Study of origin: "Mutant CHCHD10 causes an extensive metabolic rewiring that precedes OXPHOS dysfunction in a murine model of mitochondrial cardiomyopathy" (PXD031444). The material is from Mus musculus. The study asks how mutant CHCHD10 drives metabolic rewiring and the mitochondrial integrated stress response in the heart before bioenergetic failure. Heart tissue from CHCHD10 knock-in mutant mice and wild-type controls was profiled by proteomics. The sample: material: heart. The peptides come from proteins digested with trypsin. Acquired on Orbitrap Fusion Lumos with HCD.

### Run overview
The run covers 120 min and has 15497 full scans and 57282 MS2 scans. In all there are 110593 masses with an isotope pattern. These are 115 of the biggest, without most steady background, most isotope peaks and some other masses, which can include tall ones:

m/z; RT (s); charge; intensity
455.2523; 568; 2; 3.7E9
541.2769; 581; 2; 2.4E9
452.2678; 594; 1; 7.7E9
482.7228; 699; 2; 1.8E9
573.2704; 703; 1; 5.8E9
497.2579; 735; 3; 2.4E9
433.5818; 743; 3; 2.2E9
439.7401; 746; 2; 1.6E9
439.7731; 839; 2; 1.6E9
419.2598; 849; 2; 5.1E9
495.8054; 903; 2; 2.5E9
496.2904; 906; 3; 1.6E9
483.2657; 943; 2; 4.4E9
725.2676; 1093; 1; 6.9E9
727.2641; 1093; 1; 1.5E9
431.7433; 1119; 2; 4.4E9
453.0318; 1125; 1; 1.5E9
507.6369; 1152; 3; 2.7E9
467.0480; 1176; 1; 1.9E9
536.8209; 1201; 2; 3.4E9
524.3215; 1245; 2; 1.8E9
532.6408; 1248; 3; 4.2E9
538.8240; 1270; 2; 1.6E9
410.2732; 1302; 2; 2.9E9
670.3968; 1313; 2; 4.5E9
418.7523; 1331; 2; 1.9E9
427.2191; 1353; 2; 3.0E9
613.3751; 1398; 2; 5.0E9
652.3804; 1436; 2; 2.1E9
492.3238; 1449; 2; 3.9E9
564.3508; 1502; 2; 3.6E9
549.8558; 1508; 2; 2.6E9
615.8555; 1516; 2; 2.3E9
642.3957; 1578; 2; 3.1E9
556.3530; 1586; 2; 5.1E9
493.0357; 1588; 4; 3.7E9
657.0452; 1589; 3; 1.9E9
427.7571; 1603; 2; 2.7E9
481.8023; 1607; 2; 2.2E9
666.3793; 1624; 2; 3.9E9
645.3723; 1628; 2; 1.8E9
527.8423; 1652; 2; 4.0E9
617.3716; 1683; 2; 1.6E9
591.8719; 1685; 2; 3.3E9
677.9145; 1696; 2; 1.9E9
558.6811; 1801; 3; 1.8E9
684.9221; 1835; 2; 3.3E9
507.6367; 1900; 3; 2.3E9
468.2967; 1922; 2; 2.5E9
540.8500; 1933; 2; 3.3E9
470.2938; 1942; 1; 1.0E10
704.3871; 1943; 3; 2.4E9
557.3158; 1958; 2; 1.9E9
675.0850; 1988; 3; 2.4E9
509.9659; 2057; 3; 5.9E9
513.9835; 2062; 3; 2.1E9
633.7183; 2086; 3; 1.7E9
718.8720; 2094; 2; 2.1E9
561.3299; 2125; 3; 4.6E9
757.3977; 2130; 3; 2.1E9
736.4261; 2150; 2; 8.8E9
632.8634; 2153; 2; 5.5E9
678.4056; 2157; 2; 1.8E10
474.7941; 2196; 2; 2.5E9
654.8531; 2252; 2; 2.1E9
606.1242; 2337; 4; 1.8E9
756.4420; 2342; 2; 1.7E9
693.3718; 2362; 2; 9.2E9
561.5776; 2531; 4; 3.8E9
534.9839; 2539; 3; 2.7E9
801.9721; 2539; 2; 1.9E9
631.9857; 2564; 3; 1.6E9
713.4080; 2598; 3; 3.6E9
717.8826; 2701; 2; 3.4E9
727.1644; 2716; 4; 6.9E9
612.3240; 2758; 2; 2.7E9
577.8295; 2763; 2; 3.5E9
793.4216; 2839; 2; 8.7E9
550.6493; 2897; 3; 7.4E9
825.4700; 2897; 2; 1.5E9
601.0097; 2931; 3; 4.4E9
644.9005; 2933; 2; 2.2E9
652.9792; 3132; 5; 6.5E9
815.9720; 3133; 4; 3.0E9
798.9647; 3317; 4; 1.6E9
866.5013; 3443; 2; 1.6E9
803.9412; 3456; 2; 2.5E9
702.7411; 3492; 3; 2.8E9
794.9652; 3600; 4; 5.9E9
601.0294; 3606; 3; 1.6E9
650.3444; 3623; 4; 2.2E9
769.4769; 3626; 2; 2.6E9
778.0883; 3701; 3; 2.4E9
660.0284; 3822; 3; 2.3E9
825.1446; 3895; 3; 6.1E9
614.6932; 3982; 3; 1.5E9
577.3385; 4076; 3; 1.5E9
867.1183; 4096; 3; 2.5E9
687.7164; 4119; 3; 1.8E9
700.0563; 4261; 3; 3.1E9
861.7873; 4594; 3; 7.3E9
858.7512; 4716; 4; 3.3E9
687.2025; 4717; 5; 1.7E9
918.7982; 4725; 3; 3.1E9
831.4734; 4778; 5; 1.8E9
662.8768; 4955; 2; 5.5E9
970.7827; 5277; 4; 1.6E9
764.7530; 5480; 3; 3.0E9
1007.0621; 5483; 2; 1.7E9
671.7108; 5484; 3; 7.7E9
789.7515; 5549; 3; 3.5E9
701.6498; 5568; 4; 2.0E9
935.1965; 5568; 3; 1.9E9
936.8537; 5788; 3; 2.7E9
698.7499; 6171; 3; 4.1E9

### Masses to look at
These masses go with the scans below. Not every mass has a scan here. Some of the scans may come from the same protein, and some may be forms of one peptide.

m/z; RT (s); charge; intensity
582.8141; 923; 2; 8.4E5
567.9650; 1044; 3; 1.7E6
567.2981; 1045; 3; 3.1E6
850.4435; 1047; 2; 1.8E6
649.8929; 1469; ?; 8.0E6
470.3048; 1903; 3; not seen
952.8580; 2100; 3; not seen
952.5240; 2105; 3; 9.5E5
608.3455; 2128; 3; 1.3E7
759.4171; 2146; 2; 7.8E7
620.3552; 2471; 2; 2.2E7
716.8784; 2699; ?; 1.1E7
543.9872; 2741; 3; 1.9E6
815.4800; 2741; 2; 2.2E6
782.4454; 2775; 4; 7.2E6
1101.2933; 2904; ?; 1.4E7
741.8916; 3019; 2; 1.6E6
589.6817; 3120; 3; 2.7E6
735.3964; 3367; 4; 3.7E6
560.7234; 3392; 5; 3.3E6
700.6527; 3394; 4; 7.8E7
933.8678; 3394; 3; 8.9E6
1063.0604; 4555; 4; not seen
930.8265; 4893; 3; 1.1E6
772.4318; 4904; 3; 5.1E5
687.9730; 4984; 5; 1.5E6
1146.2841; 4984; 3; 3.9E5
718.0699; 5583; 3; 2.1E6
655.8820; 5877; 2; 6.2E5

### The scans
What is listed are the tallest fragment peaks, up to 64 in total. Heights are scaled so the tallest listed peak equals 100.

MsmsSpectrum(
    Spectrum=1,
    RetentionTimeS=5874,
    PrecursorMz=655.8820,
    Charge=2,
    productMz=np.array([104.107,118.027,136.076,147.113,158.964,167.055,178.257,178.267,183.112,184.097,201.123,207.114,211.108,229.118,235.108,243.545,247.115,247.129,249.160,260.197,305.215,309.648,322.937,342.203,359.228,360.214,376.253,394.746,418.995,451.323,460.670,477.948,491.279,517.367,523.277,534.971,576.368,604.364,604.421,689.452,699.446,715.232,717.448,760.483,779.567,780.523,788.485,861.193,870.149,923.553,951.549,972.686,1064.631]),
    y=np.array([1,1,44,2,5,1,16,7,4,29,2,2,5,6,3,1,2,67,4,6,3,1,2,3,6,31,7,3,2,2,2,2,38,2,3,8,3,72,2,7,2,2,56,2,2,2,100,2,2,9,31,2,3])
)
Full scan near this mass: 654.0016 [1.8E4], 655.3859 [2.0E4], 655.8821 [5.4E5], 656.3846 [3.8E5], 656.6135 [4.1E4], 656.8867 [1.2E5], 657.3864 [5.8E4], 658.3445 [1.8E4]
Assignments: no assignments
First choice: no peptide assigned

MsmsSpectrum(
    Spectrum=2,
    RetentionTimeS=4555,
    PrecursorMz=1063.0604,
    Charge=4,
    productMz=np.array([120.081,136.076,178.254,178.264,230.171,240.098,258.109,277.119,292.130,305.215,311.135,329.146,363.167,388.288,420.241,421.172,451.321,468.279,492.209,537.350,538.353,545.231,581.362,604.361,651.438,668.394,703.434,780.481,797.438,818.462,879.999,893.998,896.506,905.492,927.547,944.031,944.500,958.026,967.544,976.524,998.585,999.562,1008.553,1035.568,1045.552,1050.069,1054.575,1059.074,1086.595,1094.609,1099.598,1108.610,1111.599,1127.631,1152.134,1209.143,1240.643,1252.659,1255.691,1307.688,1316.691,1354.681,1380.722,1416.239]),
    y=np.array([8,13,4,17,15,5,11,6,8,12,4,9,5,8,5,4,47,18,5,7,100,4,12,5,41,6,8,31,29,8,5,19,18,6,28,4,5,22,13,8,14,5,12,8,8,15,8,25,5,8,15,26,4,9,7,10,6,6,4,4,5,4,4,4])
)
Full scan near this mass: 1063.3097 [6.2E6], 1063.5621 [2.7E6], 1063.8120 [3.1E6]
Assignments:
  120.08 F immonium
  136.08 Y immonium
  240.10 int(QE-H2O)
  258.11 int(QE)
  277.12 int(FE)
  292.13 int(YQ)
  305.22 tag ion
  311.14 int(QEA-H2O)
  329.15 int(QEA)
  363.17 int(QAY)
  421.17 int(YQE)
  451.32 y1
  468.28 b1
  492.21 int(AYQE)
  538.35 y2
  581.36 b2
  651.44 y3
  668.39 b3
  780.48 y4
  797.44 b4
  894.00 b11 2+
  896.51 b5
  927.55 y5
  958.03 b12 2+
  967.54 b6
  998.59 y6
  1008.55 b13 2+
  1050.07 b14-H2O 2+
  1054.58 b7
  1059.07 b14 2+
  1099.60 b15-H2O 2+
  1108.61 b15 2+
  1111.60 b8
  1127.63 y7
  1152.13 b16 2+
  1209.14 b17 2+
  1240.64 b9
  1252.66 b18 2+
  1255.69 y8
  1307.69 b19-H2O 2+
  1316.69 b19 2+
  1354.68 b10
  1380.72 b20 2+
  1416.24 b21 2+
First choice: [+304.2071]-YLSEVASGENK[+304.2071]QTTVSNSQQAYQEAFEISK[+304.2071]
Estimated confidence: very strong, 99%

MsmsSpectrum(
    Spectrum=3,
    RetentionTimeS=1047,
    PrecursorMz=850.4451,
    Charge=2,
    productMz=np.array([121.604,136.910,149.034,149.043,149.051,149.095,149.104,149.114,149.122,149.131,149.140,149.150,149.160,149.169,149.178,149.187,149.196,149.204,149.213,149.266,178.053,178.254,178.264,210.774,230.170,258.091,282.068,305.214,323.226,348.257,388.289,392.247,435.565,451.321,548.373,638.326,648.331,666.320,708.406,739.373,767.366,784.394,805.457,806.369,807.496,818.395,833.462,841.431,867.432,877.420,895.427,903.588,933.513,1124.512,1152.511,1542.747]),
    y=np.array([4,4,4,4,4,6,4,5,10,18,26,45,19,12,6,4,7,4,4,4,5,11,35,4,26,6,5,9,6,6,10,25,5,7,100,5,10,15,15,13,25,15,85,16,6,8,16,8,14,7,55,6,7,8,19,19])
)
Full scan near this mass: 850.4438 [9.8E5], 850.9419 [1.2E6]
Assignments:
  258.09 int(PC[+57.0215])
  305.21 tag ion
  392.25 b1
  451.32 y1
  548.37 y2
  638.33 a3
  666.32 b3
  708.41 y3
  739.37 a4
  767.37 b4
  805.46 y4
  841.43 prec-H2O 2+
  867.43 a5
  877.42 b5-H2O
  895.43 b5
  933.51 y5
  1124.51 a7
  1152.51 b7
First choice: [+304.2071]-SC[+57.0215]NTQPC[+57.0215]PK[+304.2071]
Estimated confidence: very strong, 99%

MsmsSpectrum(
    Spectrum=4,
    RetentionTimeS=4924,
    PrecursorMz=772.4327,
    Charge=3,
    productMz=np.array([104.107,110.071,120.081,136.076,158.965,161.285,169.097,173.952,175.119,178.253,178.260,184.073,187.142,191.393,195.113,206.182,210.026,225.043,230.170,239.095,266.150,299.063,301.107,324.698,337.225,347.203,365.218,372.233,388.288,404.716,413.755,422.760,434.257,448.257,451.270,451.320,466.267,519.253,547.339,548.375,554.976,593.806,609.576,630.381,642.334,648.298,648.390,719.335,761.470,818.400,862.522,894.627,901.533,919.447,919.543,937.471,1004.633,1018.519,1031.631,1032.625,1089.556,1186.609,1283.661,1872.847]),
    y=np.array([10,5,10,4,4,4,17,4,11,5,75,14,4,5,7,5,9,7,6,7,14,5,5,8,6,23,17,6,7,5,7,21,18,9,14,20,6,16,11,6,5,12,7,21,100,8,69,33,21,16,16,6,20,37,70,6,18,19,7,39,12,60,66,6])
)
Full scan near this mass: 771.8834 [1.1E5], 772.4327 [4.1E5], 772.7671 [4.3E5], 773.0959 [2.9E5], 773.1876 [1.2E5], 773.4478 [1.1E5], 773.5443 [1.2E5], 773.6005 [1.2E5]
Assignments:
  169.10 int(PA)
  175.12 y1
  195.11 int(PP)
  266.15 int(PPA)
  347.20 y3
  365.22 int(GLPP)
  434.26 b1
  466.27 int(PPAVT)
  519.25 y5
  547.34 b2
  593.81 y12 2+
  630.38 b3-H2O
  642.33 y13 2+
  648.30 y6
  648.39 b3
  719.34 y7
  761.47 b4
  818.40 y8
  862.52 b5
  901.53 b6-H2O
  919.45 y9
  919.54 b6
  1004.63 a7
  1018.52 y10
  1032.63 b7
  1089.56 y11
  1186.61 y12
  1283.66 y13
First choice: [+304.2071]-ELTITGLPPAVTVAEGDTAR
Estimated confidence: very strong, 99%

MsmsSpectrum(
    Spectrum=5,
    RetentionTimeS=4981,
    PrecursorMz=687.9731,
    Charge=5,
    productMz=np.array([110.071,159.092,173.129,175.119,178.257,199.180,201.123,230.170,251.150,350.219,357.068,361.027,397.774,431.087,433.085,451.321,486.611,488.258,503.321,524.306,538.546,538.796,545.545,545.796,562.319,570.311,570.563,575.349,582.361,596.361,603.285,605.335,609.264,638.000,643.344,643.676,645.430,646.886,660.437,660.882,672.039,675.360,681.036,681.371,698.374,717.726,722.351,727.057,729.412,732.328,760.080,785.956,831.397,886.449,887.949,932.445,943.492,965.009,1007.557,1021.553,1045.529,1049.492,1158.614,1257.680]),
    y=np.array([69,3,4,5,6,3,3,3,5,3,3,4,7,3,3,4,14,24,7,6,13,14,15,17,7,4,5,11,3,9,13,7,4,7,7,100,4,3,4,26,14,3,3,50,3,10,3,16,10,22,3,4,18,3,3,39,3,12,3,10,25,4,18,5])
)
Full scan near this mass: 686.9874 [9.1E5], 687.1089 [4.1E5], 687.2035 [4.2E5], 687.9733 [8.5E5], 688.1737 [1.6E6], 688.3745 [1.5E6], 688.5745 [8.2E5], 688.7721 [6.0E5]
Assignments:
  110.07 H immonium
  159.09 W immonium
  173.13 int(TV-CO)
  175.12 y1
  201.12 int(TV)
  251.15 int(HL)
  350.22 int(LHV)
  397.77 b2 2+
  486.61 b7 3+
  488.26 y4
  503.32 b4 2+
  524.31 b8 3+
  562.32 b9 3+
  596.36 b5 2+
  603.29 y5
  605.34 b10 3+
  643.68 b11 3+
  660.88 b6 2+
  681.37 b12 3+
  727.06 b13 3+
  729.41 b7 2+
  732.33 y6
  760.08 b14 3+
  785.96 b8 2+
  831.40 y7
  932.45 y8
  965.01 b11 2+
  1021.55 b12 2+
  1045.53 y9
  1158.61 y10
  1257.68 y11
First choice: [+304.2071]-GK[+304.2071]PNWEHLNEDLHVLITVEDAQNR
Estimated confidence: very strong, 99%

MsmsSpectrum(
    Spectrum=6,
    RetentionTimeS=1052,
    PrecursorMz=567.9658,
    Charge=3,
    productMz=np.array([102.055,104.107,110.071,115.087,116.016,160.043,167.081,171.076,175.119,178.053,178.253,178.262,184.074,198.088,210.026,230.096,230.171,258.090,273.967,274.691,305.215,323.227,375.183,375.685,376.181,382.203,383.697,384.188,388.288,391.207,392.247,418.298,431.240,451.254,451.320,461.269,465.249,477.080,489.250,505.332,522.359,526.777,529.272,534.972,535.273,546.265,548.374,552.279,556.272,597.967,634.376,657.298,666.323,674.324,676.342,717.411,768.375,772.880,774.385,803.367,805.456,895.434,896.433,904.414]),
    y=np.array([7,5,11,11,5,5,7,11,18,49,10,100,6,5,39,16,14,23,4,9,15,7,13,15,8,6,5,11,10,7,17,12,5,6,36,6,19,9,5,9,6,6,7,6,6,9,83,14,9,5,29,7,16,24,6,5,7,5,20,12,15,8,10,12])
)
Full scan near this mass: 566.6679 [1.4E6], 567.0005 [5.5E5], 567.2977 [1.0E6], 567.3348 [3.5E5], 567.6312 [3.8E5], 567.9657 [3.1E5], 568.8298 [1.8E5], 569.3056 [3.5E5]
Assignments:
  274.69 y2 2+
  305.22 tag ion
  392.25 b1
  451.32 y1
  548.37 y2
  552.28 b2
  666.32 b3
  805.46 y4
  895.43 b5
  896.43 b5 M+1
First choice: [+304.2071]-SC[+57.0215]NTQPC[+57.0215]PK[+304.2071] with an M+2 precursor
Estimated confidence: very strong, 99%

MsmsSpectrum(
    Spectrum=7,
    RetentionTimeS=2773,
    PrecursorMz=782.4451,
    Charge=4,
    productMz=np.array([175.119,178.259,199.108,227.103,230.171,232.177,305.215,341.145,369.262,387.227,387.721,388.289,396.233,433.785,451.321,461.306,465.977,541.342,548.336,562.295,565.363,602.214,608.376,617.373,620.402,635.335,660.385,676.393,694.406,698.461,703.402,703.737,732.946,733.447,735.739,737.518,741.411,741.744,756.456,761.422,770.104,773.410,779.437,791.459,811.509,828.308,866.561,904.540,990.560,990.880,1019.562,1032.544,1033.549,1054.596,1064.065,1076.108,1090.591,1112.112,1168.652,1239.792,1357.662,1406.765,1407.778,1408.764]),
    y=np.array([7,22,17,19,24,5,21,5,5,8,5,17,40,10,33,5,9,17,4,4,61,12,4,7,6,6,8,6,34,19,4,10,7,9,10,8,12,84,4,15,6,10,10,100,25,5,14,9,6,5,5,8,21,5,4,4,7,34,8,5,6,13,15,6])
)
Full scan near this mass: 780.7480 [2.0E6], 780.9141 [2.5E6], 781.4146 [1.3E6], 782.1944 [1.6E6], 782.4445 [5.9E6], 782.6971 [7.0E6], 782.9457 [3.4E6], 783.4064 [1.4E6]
Assignments:
  199.11 int(EP-CO)
  227.10 int(EP)
  305.22 tag ion
  341.15 int(PEN)
  369.26 b1 2+
  387.23 y4-H2O 2+
  387.72 y4-NH3 2+
  396.23 y4 2+
  433.79 b2 2+
  451.32 y1
  465.98 b4 3+
  541.34 b6 3+
  548.34 y2-NH3
  565.36 y2
  602.21 int(PMEED)
  617.37 b8 3+
  660.39 b9 3+
  676.39 y3-H2O
  694.41 y3
  698.46 b4 2+
  703.40 b10 3+
  703.74 b10 3+ M+1
  737.52 b1
  741.74 b11 3+
  756.46 int(EPK[+304.2071]P)
  779.44 b12 3+
  791.46 y4
  811.51 b6 2+
  866.56 b2
  904.54 y5
  1019.56 y6
  1054.60 b10 2+
  1112.11 b11 2+
  1168.65 b12 2+
First choice: [+304.2071]-K[+304.2071]EPK[+304.2071]PEPMEEDLPENK[+304.2071]
Estimated confidence: very strong, 99%

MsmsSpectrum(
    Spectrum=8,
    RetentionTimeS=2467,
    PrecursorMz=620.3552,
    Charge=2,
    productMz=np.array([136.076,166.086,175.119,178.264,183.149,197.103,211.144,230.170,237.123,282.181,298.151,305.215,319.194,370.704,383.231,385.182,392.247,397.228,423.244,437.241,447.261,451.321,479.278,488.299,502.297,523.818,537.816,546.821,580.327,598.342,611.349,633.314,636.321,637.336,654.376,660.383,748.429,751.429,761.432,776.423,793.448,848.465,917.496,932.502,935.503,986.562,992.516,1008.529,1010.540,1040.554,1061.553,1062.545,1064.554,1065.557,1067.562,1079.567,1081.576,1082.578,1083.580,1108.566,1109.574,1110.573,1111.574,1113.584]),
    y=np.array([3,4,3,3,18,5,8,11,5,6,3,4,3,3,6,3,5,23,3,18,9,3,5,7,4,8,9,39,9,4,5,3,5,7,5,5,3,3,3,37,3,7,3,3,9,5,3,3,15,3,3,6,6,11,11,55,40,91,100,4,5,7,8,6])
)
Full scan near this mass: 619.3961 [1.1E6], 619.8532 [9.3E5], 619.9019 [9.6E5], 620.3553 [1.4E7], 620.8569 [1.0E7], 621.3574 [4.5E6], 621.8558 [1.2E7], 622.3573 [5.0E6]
Assignments:
  166.09 y1
  237.12 y2
  282.18 int(PIA)
  305.22 tag ion
  392.25 b1
  397.23 b5 2+
  437.24 b6-NH3 2+
  447.26 y4
  479.28 b2
  502.30 b7 2+
  537.82 b8 2+
  580.33 b3
  611.35 prec-H2O 2+
  660.38 y6
  761.43 y7
  776.42 b5-NH3
  793.45 b5
  848.47 y8
  986.56 b7-NH3
First choice: [+304.2071]-SSTGRPIAF
Estimated confidence: very strong, 99%

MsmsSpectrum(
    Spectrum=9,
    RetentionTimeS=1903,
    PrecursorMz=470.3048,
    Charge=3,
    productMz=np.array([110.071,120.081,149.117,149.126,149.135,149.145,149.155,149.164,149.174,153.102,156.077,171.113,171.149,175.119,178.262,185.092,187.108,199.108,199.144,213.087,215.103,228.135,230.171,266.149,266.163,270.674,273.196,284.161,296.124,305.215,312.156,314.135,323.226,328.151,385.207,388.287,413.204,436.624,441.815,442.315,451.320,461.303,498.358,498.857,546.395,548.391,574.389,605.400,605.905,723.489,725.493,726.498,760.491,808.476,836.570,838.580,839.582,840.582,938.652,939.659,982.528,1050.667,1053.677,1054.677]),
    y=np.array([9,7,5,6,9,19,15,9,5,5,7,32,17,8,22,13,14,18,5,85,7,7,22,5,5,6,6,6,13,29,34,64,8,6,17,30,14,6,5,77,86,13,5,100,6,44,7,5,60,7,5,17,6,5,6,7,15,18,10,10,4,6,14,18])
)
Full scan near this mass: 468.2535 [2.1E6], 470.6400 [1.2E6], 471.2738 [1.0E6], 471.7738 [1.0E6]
Assignments:
  171.11 a2
  185.09 int(PD-CO)
  187.11 int(DV-CO)
  199.11 b2
  213.09 int(PD)
  215.10 int(DV)
  296.12 b3-H2O
  305.22 tag ion
  312.16 int(PDV)
  314.14 b3
  385.21 a4
  413.20 b4
  436.62 y6 3+
  442.32 y2 2+
  451.32 y1
  498.86 y3 2+
  546.40 int(LK[+304.2071])
  548.39 y4 2+
  605.91 y5 2+
  760.49 int(DVLK[+304.2071])
First choice: TPDVLK[+304.2071]K[+304.2071]
Estimated confidence: very strong, 98%

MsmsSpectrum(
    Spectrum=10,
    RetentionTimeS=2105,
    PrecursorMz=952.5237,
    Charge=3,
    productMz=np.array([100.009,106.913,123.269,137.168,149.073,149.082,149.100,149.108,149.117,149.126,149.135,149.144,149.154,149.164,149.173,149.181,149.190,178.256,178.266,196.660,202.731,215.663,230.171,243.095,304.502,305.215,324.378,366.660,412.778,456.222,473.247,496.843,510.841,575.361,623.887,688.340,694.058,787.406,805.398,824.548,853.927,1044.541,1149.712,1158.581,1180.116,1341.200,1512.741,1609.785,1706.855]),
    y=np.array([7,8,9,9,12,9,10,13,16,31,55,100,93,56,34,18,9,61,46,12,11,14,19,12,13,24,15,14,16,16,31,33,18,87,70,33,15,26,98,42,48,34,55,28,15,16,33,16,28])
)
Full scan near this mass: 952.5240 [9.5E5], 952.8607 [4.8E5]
Assignments:
  305.22 tag ion
  412.78 b2 2+
  456.22 y4-NH3
  473.25 y4
  510.84 b4 2+
  575.36 b5 2+
  623.89 b6 2+
  688.34 y6
  787.41 y7
  805.40 y15 2+
  824.55 b2
  853.93 y16 2+
  1044.54 y10
  1149.71 b5
  1158.58 y11
  1512.74 y14
  1609.79 y15
  1706.86 y16
First choice: [+304.2071]-SK[+304.2071]PVEPPPEQNGSIVSQPNSR
Estimated confidence: very strong, 99%

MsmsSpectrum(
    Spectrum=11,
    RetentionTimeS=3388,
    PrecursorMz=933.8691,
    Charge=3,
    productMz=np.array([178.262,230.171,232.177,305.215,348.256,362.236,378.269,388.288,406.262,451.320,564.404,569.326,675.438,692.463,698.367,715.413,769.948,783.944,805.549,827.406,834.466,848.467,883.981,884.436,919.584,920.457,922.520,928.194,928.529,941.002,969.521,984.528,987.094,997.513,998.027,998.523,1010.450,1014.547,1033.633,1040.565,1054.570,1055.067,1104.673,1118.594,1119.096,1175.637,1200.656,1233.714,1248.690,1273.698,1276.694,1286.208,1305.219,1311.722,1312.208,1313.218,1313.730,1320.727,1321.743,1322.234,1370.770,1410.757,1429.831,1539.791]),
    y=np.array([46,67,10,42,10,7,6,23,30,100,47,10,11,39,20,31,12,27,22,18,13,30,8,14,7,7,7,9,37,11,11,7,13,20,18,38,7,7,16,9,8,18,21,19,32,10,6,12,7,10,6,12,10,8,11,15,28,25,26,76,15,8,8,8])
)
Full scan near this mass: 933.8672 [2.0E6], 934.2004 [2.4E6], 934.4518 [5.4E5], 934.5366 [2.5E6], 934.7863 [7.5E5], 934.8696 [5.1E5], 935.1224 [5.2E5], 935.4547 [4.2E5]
Assignments:
  305.22 tag ion
  378.27 a1
  406.26 b1
  451.32 y1
  564.40 y2
  569.33 b2
  675.44 y3-NH3
  692.46 y3
  698.37 b3
  715.41 b7 2+
  783.94 b8 2+
  805.55 y4
  827.41 b4
  848.47 b9 2+
  883.98 b10 2+
  884.44 b5
  919.58 y5
  928.19 prec-NH3 3+
  941.00 b11 2+
  969.52 a6
  987.09 y12 2+
  997.51 b6
  998.03 b12 2+
  998.52 b12 2+ M+1
  1033.63 y6
  1054.57 b13 2+
  1055.07 b13 2+ M+1
  1104.67 y7
  1118.59 b14 2+
  1119.10 b14 2+ M+1
  1233.71 y8
  1370.77 y9
  1429.83 b7
First choice: [+304.2071]-TYEEGLK[+304.2071]HEANNLQLK[+304.2071]
Estimated confidence: very strong, 99%

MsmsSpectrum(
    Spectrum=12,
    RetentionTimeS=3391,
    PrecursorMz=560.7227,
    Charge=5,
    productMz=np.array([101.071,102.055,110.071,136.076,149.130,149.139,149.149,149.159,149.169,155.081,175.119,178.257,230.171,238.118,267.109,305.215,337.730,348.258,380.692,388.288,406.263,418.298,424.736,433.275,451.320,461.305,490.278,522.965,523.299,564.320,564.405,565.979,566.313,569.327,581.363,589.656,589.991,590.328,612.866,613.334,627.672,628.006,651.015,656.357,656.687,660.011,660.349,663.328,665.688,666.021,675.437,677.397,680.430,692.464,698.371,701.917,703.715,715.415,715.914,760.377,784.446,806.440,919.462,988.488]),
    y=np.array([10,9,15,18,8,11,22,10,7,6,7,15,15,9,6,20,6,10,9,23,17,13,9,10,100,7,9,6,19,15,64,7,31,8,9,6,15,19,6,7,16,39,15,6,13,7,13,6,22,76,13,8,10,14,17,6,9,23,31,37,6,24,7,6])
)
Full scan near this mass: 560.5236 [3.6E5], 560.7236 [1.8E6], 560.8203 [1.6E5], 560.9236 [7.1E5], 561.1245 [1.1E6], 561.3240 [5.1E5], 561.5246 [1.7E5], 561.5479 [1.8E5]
The same neutral mass as scan 11, at another charge and at about the same time. Recurring here: scan 11's b1, b2, b3, b7 2+, y1, y2 and y3.
Assignments:
  101.07 Q immonium
  102.06 E immonium
  110.07 H immonium
  136.08 Y immonium
  305.22 tag ion
  406.26 b1
  451.32 y1
  522.97 b8 3+
  564.41 y2
  565.98 b9 3+
  569.33 b2
  589.66 b10 3+
  627.67 b11 3+
  665.69 b12 3+
  675.44 y3-NH3
  692.46 y3
  698.37 b3
  715.42 b7 2+
  715.91 b7 2+ M+1
First choice: [+304.2071]-TYEEGLK[+304.2071]HEANNLQLK[+304.2071]
Estimated confidence: very strong, 99%

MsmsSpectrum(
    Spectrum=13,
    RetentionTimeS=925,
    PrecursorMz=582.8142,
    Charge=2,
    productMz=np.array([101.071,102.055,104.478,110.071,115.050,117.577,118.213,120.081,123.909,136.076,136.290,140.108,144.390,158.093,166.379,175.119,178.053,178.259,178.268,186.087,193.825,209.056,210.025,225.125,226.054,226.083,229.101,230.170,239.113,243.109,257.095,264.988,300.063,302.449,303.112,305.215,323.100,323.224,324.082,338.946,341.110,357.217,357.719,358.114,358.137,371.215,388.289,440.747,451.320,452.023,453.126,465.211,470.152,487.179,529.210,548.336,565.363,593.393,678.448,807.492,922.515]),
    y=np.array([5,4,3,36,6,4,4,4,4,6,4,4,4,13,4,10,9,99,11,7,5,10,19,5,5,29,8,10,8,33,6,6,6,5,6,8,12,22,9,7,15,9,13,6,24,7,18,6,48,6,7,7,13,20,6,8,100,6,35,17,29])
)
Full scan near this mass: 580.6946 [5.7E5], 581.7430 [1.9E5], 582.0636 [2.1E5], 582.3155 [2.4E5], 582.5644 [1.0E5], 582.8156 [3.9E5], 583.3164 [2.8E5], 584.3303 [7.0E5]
Assignments:
  101.07 Q immonium
  102.06 E immonium
  226.08 b2-NH3
  243.11 b2
  305.22 tag ion
  341.11 b3-NH3
  358.14 b3
  451.32 y1
  470.15 b4-NH3
  487.18 b4
  548.34 y2-NH3
  565.36 y2
  678.45 y3
  807.49 y4
  922.52 y5
First choice: NQDEINK[+304.2071]
Estimated confidence: very strong, 98%

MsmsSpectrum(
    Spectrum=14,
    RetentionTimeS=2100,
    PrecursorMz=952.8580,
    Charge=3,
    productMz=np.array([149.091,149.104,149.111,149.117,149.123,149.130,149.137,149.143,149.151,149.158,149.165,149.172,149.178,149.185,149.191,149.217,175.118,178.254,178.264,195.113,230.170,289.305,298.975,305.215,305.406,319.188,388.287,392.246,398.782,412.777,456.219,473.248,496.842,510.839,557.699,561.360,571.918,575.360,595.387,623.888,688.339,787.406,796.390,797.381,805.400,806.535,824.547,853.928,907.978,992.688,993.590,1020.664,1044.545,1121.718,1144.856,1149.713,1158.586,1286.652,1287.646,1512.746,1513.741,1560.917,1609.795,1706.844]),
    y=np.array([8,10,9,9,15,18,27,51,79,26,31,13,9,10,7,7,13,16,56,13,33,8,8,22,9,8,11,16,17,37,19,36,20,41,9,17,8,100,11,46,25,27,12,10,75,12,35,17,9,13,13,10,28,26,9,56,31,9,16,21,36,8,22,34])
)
Assignments:
  175.12 y1
  195.11 int(PP)
  305.22 tag ion
  392.25 b1
  412.78 b2 2+
  456.22 y4-NH3
  473.25 y4
  510.84 b4 2+
  575.36 b5 2+
  623.89 b6 2+
  688.34 y6
  787.41 y7
  796.39 y15-H2O 2+
  805.40 y15 2+
  806.54 b2-H2O
  824.55 b2
  853.93 y16 2+
  1020.66 b4
  1044.55 y10
  1121.72 a5
  1149.71 b5
  1158.59 y11
  1286.65 y12
  1287.65 y12 M+1
  1512.75 y14
  1513.74 y14 M+1
  1609.80 y15
  1706.84 y16
First choice: [+304.2071]-SK[+304.2071]PVEPPPEQNGSIVSQPNSR with an M+1 precursor
Estimated confidence: very strong, 99%

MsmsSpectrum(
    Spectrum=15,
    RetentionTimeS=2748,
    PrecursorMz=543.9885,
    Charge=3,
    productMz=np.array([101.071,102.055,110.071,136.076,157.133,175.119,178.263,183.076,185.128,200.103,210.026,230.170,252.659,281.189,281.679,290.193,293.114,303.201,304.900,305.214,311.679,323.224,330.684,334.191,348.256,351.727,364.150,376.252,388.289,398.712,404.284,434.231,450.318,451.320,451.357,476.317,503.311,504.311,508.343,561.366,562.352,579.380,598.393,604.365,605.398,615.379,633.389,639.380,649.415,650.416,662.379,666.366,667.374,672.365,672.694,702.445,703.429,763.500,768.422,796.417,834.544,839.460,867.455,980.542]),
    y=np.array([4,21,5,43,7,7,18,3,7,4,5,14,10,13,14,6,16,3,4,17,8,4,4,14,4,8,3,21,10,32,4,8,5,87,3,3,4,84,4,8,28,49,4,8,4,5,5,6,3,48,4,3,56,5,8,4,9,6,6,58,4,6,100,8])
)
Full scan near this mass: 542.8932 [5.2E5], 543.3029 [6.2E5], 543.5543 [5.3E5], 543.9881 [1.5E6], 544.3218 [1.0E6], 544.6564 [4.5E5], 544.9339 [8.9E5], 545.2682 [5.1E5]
Assignments:
  101.07 Q immonium
  102.06 E immonium
  136.08 Y immonium
  157.13 int(AL-CO)
  185.13 int(AL)
  200.10 int(AQ)
  281.68 y2-NH3 2+
  290.19 y2 2+
  293.11 int(YE)
  305.21 tag ion
  348.26 a1
  364.15 int(YEA)
  376.25 b1
  451.32 y1
  476.32 a2
  504.31 b2
  561.37 y2-H2O
  562.35 y2-NH3
  579.38 y2
  633.39 y3-NH3
  639.38 a3
  650.42 y3
  667.37 b3
  763.50 y4
  768.42 a4
  796.42 b4
  834.54 y5
  839.46 a5
  867.46 b5
  980.54 b6
First choice: [+304.2071]-AQYEALAQK[+304.2071]
Estimated confidence: very strong, 99%

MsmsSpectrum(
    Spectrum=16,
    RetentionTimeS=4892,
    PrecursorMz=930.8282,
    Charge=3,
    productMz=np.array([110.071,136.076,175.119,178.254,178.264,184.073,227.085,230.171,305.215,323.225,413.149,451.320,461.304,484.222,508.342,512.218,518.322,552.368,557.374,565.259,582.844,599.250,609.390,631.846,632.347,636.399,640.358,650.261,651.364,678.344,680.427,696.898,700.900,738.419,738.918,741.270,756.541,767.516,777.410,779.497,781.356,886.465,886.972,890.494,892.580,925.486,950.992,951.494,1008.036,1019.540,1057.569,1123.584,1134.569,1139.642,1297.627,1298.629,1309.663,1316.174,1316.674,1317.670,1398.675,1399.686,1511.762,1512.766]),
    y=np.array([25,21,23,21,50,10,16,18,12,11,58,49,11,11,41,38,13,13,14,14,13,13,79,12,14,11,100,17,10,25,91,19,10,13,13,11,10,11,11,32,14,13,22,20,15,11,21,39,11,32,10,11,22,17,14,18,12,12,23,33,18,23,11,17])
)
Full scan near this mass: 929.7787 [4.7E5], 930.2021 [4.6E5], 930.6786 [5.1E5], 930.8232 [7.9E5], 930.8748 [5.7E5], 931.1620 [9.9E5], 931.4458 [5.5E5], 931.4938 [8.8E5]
Assignments:
  110.07 H immonium
  136.08 Y immonium
  175.12 y1
  305.22 tag ion
  461.30 b5 2+
  518.32 b6 2+
  557.37 b2-NH3
  565.26 y4
  582.84 b7 2+
  631.85 b8-NH3 2+
  632.35 b8-NH3 2+ M+1
  640.36 b8 2+
  678.34 y5
  696.90 b9 2+
  738.42 b10-H2O 2+
  738.92 b10-NH3 2+
  767.52 b4-NH3
  777.41 y6
  886.47 b12 2+
  886.97 b12 2+ M+1
  890.49 y7
  950.99 b13 2+
  951.49 b13 2+ M+1
  1019.54 y8
  1134.57 y9
  1297.63 y10
  1298.63 y10 M+1
  1398.68 y11
  1399.69 y11 M+1
  1511.76 y12
  1512.77 y12 M+1
First choice: [+304.2071]-RIPIHNEDITYDELVLMMQR
Estimated confidence: very strong, 99%

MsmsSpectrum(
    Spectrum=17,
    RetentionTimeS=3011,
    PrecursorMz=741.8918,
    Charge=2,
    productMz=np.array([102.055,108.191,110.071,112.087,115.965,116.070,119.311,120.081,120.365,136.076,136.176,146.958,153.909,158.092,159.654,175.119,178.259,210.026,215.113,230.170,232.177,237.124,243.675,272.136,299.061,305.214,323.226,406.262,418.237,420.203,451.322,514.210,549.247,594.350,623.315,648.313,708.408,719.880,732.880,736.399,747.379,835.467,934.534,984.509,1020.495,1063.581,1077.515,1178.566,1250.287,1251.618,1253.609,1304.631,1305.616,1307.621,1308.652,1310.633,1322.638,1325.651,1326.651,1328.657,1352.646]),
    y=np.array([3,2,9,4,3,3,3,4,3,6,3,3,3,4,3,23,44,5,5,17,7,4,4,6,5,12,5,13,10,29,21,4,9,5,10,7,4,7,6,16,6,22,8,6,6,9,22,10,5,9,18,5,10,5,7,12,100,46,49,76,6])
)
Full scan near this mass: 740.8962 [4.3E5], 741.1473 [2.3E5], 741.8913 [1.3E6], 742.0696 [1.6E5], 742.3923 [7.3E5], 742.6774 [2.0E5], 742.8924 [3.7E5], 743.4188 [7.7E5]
Assignments:
  102.06 E immonium
  112.09 R-NH3 immonium
  158.09 y1-NH3
  175.12 y1
  215.11 y2-NH3
  272.14 y3-NH3
  305.21 tag ion
  406.26 b1
  420.20 y4
  549.25 y5
  623.32 b3
  648.31 y6
  708.41 a4
  732.88 prec-H2O 2+
  736.40 b4
  747.38 y7
  835.47 b5
  934.53 b6
  1020.50 y9
  1063.58 b7
  1077.52 y10
  1308.65 b10
First choice: [+304.2071]-TGC[+57.0215]LVVEMGGR
Estimated confidence: very strong, 99%

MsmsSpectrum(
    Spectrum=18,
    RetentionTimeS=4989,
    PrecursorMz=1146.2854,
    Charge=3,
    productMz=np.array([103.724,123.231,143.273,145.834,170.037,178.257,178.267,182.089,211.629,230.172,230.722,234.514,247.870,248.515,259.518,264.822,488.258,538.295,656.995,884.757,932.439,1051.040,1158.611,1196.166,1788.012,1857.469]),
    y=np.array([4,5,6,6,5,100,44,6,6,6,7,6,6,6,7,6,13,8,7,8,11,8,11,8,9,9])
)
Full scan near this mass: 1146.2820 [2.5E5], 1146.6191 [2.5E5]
Assignments:
  488.26 y4
  932.44 y8
  1158.61 y10
  1196.17 b15 2+
First choice: [+304.2071]-GK[+304.2071]PNWEHLNEDLHVLITVEDAQNR with an M+1 precursor
Estimated confidence: weak, 60%
Also possible: another sequence or form, weak, 40%

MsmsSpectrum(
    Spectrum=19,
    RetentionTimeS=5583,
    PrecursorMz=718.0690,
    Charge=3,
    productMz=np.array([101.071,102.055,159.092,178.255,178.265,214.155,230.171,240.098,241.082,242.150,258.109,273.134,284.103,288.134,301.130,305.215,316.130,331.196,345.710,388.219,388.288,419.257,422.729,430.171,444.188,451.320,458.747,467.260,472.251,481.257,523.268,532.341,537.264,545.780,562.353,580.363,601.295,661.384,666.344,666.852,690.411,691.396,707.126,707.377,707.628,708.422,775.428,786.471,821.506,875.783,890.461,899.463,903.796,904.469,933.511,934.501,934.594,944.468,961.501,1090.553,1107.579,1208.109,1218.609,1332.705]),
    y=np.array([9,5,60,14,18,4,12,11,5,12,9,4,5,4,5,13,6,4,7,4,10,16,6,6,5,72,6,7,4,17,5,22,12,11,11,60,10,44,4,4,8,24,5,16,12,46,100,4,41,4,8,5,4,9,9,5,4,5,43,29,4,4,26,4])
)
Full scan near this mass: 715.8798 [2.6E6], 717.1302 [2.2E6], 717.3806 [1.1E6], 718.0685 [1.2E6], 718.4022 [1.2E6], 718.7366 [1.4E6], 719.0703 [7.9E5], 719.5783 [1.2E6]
Assignments:
  101.07 Q immonium
  102.06 E immonium
  159.09 W immonium
  214.16 int(QI-CO)
  240.10 int(EQ-H2O)
  242.15 int(QI)
  258.11 int(EQ)
  273.13 int(NW-CO)
  288.13 int(WE-CO)
  301.13 int(NW)
  305.22 tag ion
  316.13 int(WE)
  345.71 y3-H2O 2+
  419.26 b1
  430.17 int(ENW)
  444.19 int(WEQ)
  451.32 y1
  532.34 b2
  562.35 y2-H2O
  580.36 y2
  661.38 b3
  690.41 y3-H2O
  691.40 y3-NH3
  708.42 y3
  775.43 b4
  821.51 y4
  933.51 a5
  934.59 y5
  961.50 b5
  1090.55 b6
  1218.61 b7
First choice: [+304.2071]-NLENWEQILQEK[+304.2071]
Estimated confidence: very strong, 99%

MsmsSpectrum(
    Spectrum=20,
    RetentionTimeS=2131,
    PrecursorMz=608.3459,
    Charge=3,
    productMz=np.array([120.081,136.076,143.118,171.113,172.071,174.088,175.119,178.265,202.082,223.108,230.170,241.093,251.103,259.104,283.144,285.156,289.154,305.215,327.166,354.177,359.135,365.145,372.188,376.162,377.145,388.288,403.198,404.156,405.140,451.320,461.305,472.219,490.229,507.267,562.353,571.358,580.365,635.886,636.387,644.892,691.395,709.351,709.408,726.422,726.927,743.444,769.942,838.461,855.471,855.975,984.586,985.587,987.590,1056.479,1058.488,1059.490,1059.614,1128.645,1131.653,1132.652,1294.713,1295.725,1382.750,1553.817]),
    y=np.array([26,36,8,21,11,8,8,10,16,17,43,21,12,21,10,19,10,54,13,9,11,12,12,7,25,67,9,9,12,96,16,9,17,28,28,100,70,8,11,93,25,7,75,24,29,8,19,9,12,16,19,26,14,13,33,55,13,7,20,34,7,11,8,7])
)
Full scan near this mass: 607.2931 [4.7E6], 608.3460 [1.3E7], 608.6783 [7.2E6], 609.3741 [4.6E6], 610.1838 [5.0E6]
Assignments:
  120.08 F immonium
  136.08 Y immonium
  143.12 a2
  171.11 b2
  172.07 int(GN)
  174.09 int(NS-CO)
  202.08 int(NS)
  223.11 int(SY-CO)
  241.09 int(GNS-H2O)
  251.10 int(SY)
  259.10 int(GNS)
  285.16 b3
  305.22 tag ion
  354.18 b4-H2O
  365.15 int(NSY)
  372.19 b4
  451.32 y1
  562.35 y2-H2O
  571.36 y4 2+
  580.37 y2
  635.89 y5-H2O 2+
  636.39 y5-H2O 2+ M+1
  644.89 y5 2+
  691.40 y3-H2O
  709.41 y3
  726.42 y6 2+
  726.93 y6 2+ M+1
  743.44 int(YFK[+304.2071])
  769.94 y7 2+
  838.46 int(FK[+304.2071]EE)
  855.47 y9 2+
  855.98 y9 2+ M+1
First choice: IGNSYFK[+304.2071]EEK[+304.2071]
Estimated confidence: very strong, 99%

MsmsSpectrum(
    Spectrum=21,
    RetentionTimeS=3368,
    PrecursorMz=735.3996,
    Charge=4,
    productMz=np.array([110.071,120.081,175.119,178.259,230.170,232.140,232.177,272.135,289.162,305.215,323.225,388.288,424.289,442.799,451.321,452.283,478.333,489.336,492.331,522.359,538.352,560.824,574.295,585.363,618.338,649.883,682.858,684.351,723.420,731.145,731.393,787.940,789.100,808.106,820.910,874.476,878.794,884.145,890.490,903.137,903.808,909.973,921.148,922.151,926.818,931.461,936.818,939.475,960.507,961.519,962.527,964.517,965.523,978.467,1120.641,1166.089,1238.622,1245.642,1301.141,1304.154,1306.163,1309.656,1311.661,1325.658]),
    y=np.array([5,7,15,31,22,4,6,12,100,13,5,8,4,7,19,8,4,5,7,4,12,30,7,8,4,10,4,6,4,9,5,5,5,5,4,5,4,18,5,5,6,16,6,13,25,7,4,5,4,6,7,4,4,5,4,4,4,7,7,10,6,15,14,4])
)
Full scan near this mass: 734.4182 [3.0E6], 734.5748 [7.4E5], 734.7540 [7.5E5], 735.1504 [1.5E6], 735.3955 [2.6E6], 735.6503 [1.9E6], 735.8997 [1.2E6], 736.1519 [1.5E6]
Assignments:
  120.08 F immonium
  175.12 y1
  272.14 y2-NH3
  289.16 y2
  305.22 tag ion
  424.29 a1
  442.80 b2 2+
  452.28 b1
  492.33 b3 2+
  560.82 y7 2+
  574.30 y5
  585.36 b5 2+
  618.34 y8 2+
  649.88 b6 2+
  682.86 y9 2+
  723.42 b7 2+
  731.15 prec-NH3 4+
  731.39 prec-NH3 4+ M+1
  787.94 b8 2+
  789.10 b12 3+
  808.11 b13 3+
  820.91 y11 2+
  884.15 b15 3+
  909.97 b10 2+
  922.15 b16 3+
  978.47 y14 2+
  1120.64 y7
First choice: [+304.2071]-FK[+304.2071]VGEEFEEDNK[+304.2071]GLDNR
Estimated confidence: very strong, 99%

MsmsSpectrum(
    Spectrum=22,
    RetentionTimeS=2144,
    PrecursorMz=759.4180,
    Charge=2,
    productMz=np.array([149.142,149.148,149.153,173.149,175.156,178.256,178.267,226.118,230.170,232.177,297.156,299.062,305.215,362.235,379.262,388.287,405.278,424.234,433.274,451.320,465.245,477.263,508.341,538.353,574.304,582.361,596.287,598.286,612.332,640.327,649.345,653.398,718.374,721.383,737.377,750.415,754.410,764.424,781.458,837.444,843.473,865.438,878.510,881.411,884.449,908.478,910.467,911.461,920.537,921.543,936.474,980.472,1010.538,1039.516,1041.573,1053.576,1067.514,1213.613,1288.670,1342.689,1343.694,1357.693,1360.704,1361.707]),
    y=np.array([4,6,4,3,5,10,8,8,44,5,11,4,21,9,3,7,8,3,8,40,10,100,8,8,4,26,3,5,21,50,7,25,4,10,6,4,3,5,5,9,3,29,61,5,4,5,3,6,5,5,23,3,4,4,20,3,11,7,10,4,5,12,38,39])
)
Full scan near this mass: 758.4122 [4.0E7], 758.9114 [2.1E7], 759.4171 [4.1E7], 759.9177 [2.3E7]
Assignments:
  226.12 int(PQ)
  297.16 int(PQA)
  305.22 tag ion
  362.24 b1
  451.32 y1
  477.26 b2
  582.36 y2
  612.33 a3
  640.33 b3
  653.40 y3
  737.38 b4
  750.42 prec-H2O 2+
  764.42 y4-NH3
  781.46 y4
  837.44 a5
  865.44 b5
  878.51 y5
  908.48 a6
  936.47 b6
  1039.52 a7
  1041.57 y6
  1067.51 b7
First choice: [+304.2071]-GDYPQAMK[+304.2071]
Estimated confidence: very strong, 99%

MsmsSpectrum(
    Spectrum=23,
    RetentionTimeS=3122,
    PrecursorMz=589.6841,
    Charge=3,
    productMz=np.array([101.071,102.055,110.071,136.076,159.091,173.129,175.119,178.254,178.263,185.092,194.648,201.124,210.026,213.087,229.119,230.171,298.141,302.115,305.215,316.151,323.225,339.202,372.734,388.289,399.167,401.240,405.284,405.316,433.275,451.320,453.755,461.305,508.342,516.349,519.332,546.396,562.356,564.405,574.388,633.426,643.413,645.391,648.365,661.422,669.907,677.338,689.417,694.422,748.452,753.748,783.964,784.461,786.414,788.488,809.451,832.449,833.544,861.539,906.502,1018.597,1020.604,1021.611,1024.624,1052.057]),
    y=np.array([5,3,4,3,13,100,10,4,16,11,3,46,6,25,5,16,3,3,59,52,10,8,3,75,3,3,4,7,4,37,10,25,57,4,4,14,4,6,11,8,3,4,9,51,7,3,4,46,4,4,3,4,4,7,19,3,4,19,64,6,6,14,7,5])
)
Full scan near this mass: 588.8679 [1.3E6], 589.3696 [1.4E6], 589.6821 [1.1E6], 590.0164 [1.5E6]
Assignments:
  159.09 W immonium
  173.13 a2
  185.09 int(PD-CO)
  201.12 b2
  213.09 int(PD)
  229.12 int(DL)
  298.14 b3-H2O
  302.12 int(DW)
  305.22 tag ion
  316.15 b3
  339.20 y3-NH3 2+
  399.17 int(PDW)
  451.32 y1
  453.76 y5 2+
  508.34 y2
  546.40 int(LK[+304.2071])
  645.39 int(K[+304.2071]PD)
  661.42 int(DLK[+304.2071])
  669.91 y6 2+
  694.42 y3
  783.96 y8 2+
  784.46 y8 2+ M+1
  809.45 y4
  833.54 a5
  861.54 b5
  906.50 y5
First choice: TVDLK[+304.2071]PDWGK[+304.2071]
Estimated confidence: very strong, 99%

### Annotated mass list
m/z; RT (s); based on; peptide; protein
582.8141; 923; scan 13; NQDEINK[+304.2071]; Tfg
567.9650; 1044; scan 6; [+304.2071]-SC[+57.0215]NTQPC[+57.0215]PK[+304.2071] with an M+2 precursor; Papln
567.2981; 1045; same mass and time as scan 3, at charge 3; [+304.2071]-SC[+57.0215]NTQPC[+57.0215]PK[+304.2071]; Papln
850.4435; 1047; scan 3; [+304.2071]-SC[+57.0215]NTQPC[+57.0215]PK[+304.2071]; Papln
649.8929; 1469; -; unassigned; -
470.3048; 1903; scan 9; TPDVLK[+304.2071]K[+304.2071]; Stip1
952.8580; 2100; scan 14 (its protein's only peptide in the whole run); [+304.2071]-SK[+304.2071]PVEPPPEQNGSIVSQPNSR with an M+1 precursor; Snap29 (rests on one peptide)
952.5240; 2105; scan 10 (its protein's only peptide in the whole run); [+304.2071]-SK[+304.2071]PVEPPPEQNGSIVSQPNSR; Snap29 (rests on one peptide)
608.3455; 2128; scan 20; IGNSYFK[+304.2071]EEK[+304.2071]; Stip1
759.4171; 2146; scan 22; [+304.2071]-GDYPQAMK[+304.2071]; Stip1
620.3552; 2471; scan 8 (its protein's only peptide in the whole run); [+304.2071]-SSTGRPIAF; Slirp (rests on one peptide)
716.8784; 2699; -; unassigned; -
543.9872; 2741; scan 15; [+304.2071]-AQYEALAQK[+304.2071]; Krt18 (or a close relative)
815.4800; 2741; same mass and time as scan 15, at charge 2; [+304.2071]-AQYEALAQK[+304.2071]; Krt18 (or a close relative)
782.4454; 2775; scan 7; [+304.2071]-K[+304.2071]EPK[+304.2071]PEPMEEDLPENK[+304.2071]; Stip1
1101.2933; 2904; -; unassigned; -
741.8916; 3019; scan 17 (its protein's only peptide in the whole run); [+304.2071]-TGC[+57.0215]LVVEMGGR; Mrpl16 (rests on one peptide)
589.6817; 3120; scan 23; TVDLK[+304.2071]PDWGK[+304.2071]; Stip1
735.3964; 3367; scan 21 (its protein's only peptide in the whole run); [+304.2071]-FK[+304.2071]VGEEFEEDNK[+304.2071]GLDNR; Rbp7 (rests on one peptide)
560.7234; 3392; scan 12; [+304.2071]-TYEEGLK[+304.2071]HEANNLQLK[+304.2071]; Stip1
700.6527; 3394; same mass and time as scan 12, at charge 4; [+304.2071]-TYEEGLK[+304.2071]HEANNLQLK[+304.2071]; Stip1
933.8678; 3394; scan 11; [+304.2071]-TYEEGLK[+304.2071]HEANNLQLK[+304.2071]; Stip1
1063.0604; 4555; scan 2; [+304.2071]-YLSEVASGENK[+304.2071]QTTVSNSQQAYQEAFEISK[+304.2071]; Ywhab
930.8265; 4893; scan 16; [+304.2071]-RIPIHNEDITYDELVLMMQR; Tfg
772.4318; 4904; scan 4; [+304.2071]-ELTITGLPPAVTVAEGDTAR; Papln
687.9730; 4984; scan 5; [+304.2071]-GK[+304.2071]PNWEHLNEDLHVLITVEDAQNR; Qki
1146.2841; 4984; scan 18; [+304.2071]-GK[+304.2071]PNWEHLNEDLHVLITVEDAQNR with an M+1 precursor (uncertain); Qki, if the peptide is right
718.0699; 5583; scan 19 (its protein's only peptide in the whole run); [+304.2071]-NLENWEQILQEK[+304.2071]; Dmxl2 (rests on one peptide)
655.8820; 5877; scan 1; unassigned; -

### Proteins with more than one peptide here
- Scans 3, 4 and 6: 2 peptides of Papilin (Papln, Q9EPX2). These scans cover residues 355-363 and 1132-1151 of its 1280 residues.
- Scans 7, 9, 11, 12, 20, 22 and 23: 6 peptides of Stress-induced-phosphoprotein 1 (Stip1, Q60864). These scans cover residues 64-73, 94-109, 207-222, 306-315, 332-338 and 374-381 of its 543 residues.
- Scans 13 and 16: 2 peptides of TFG protein (Tfg, Q9Z1A1). These scans cover residues 23-42 and 174-180 of its 397 residues.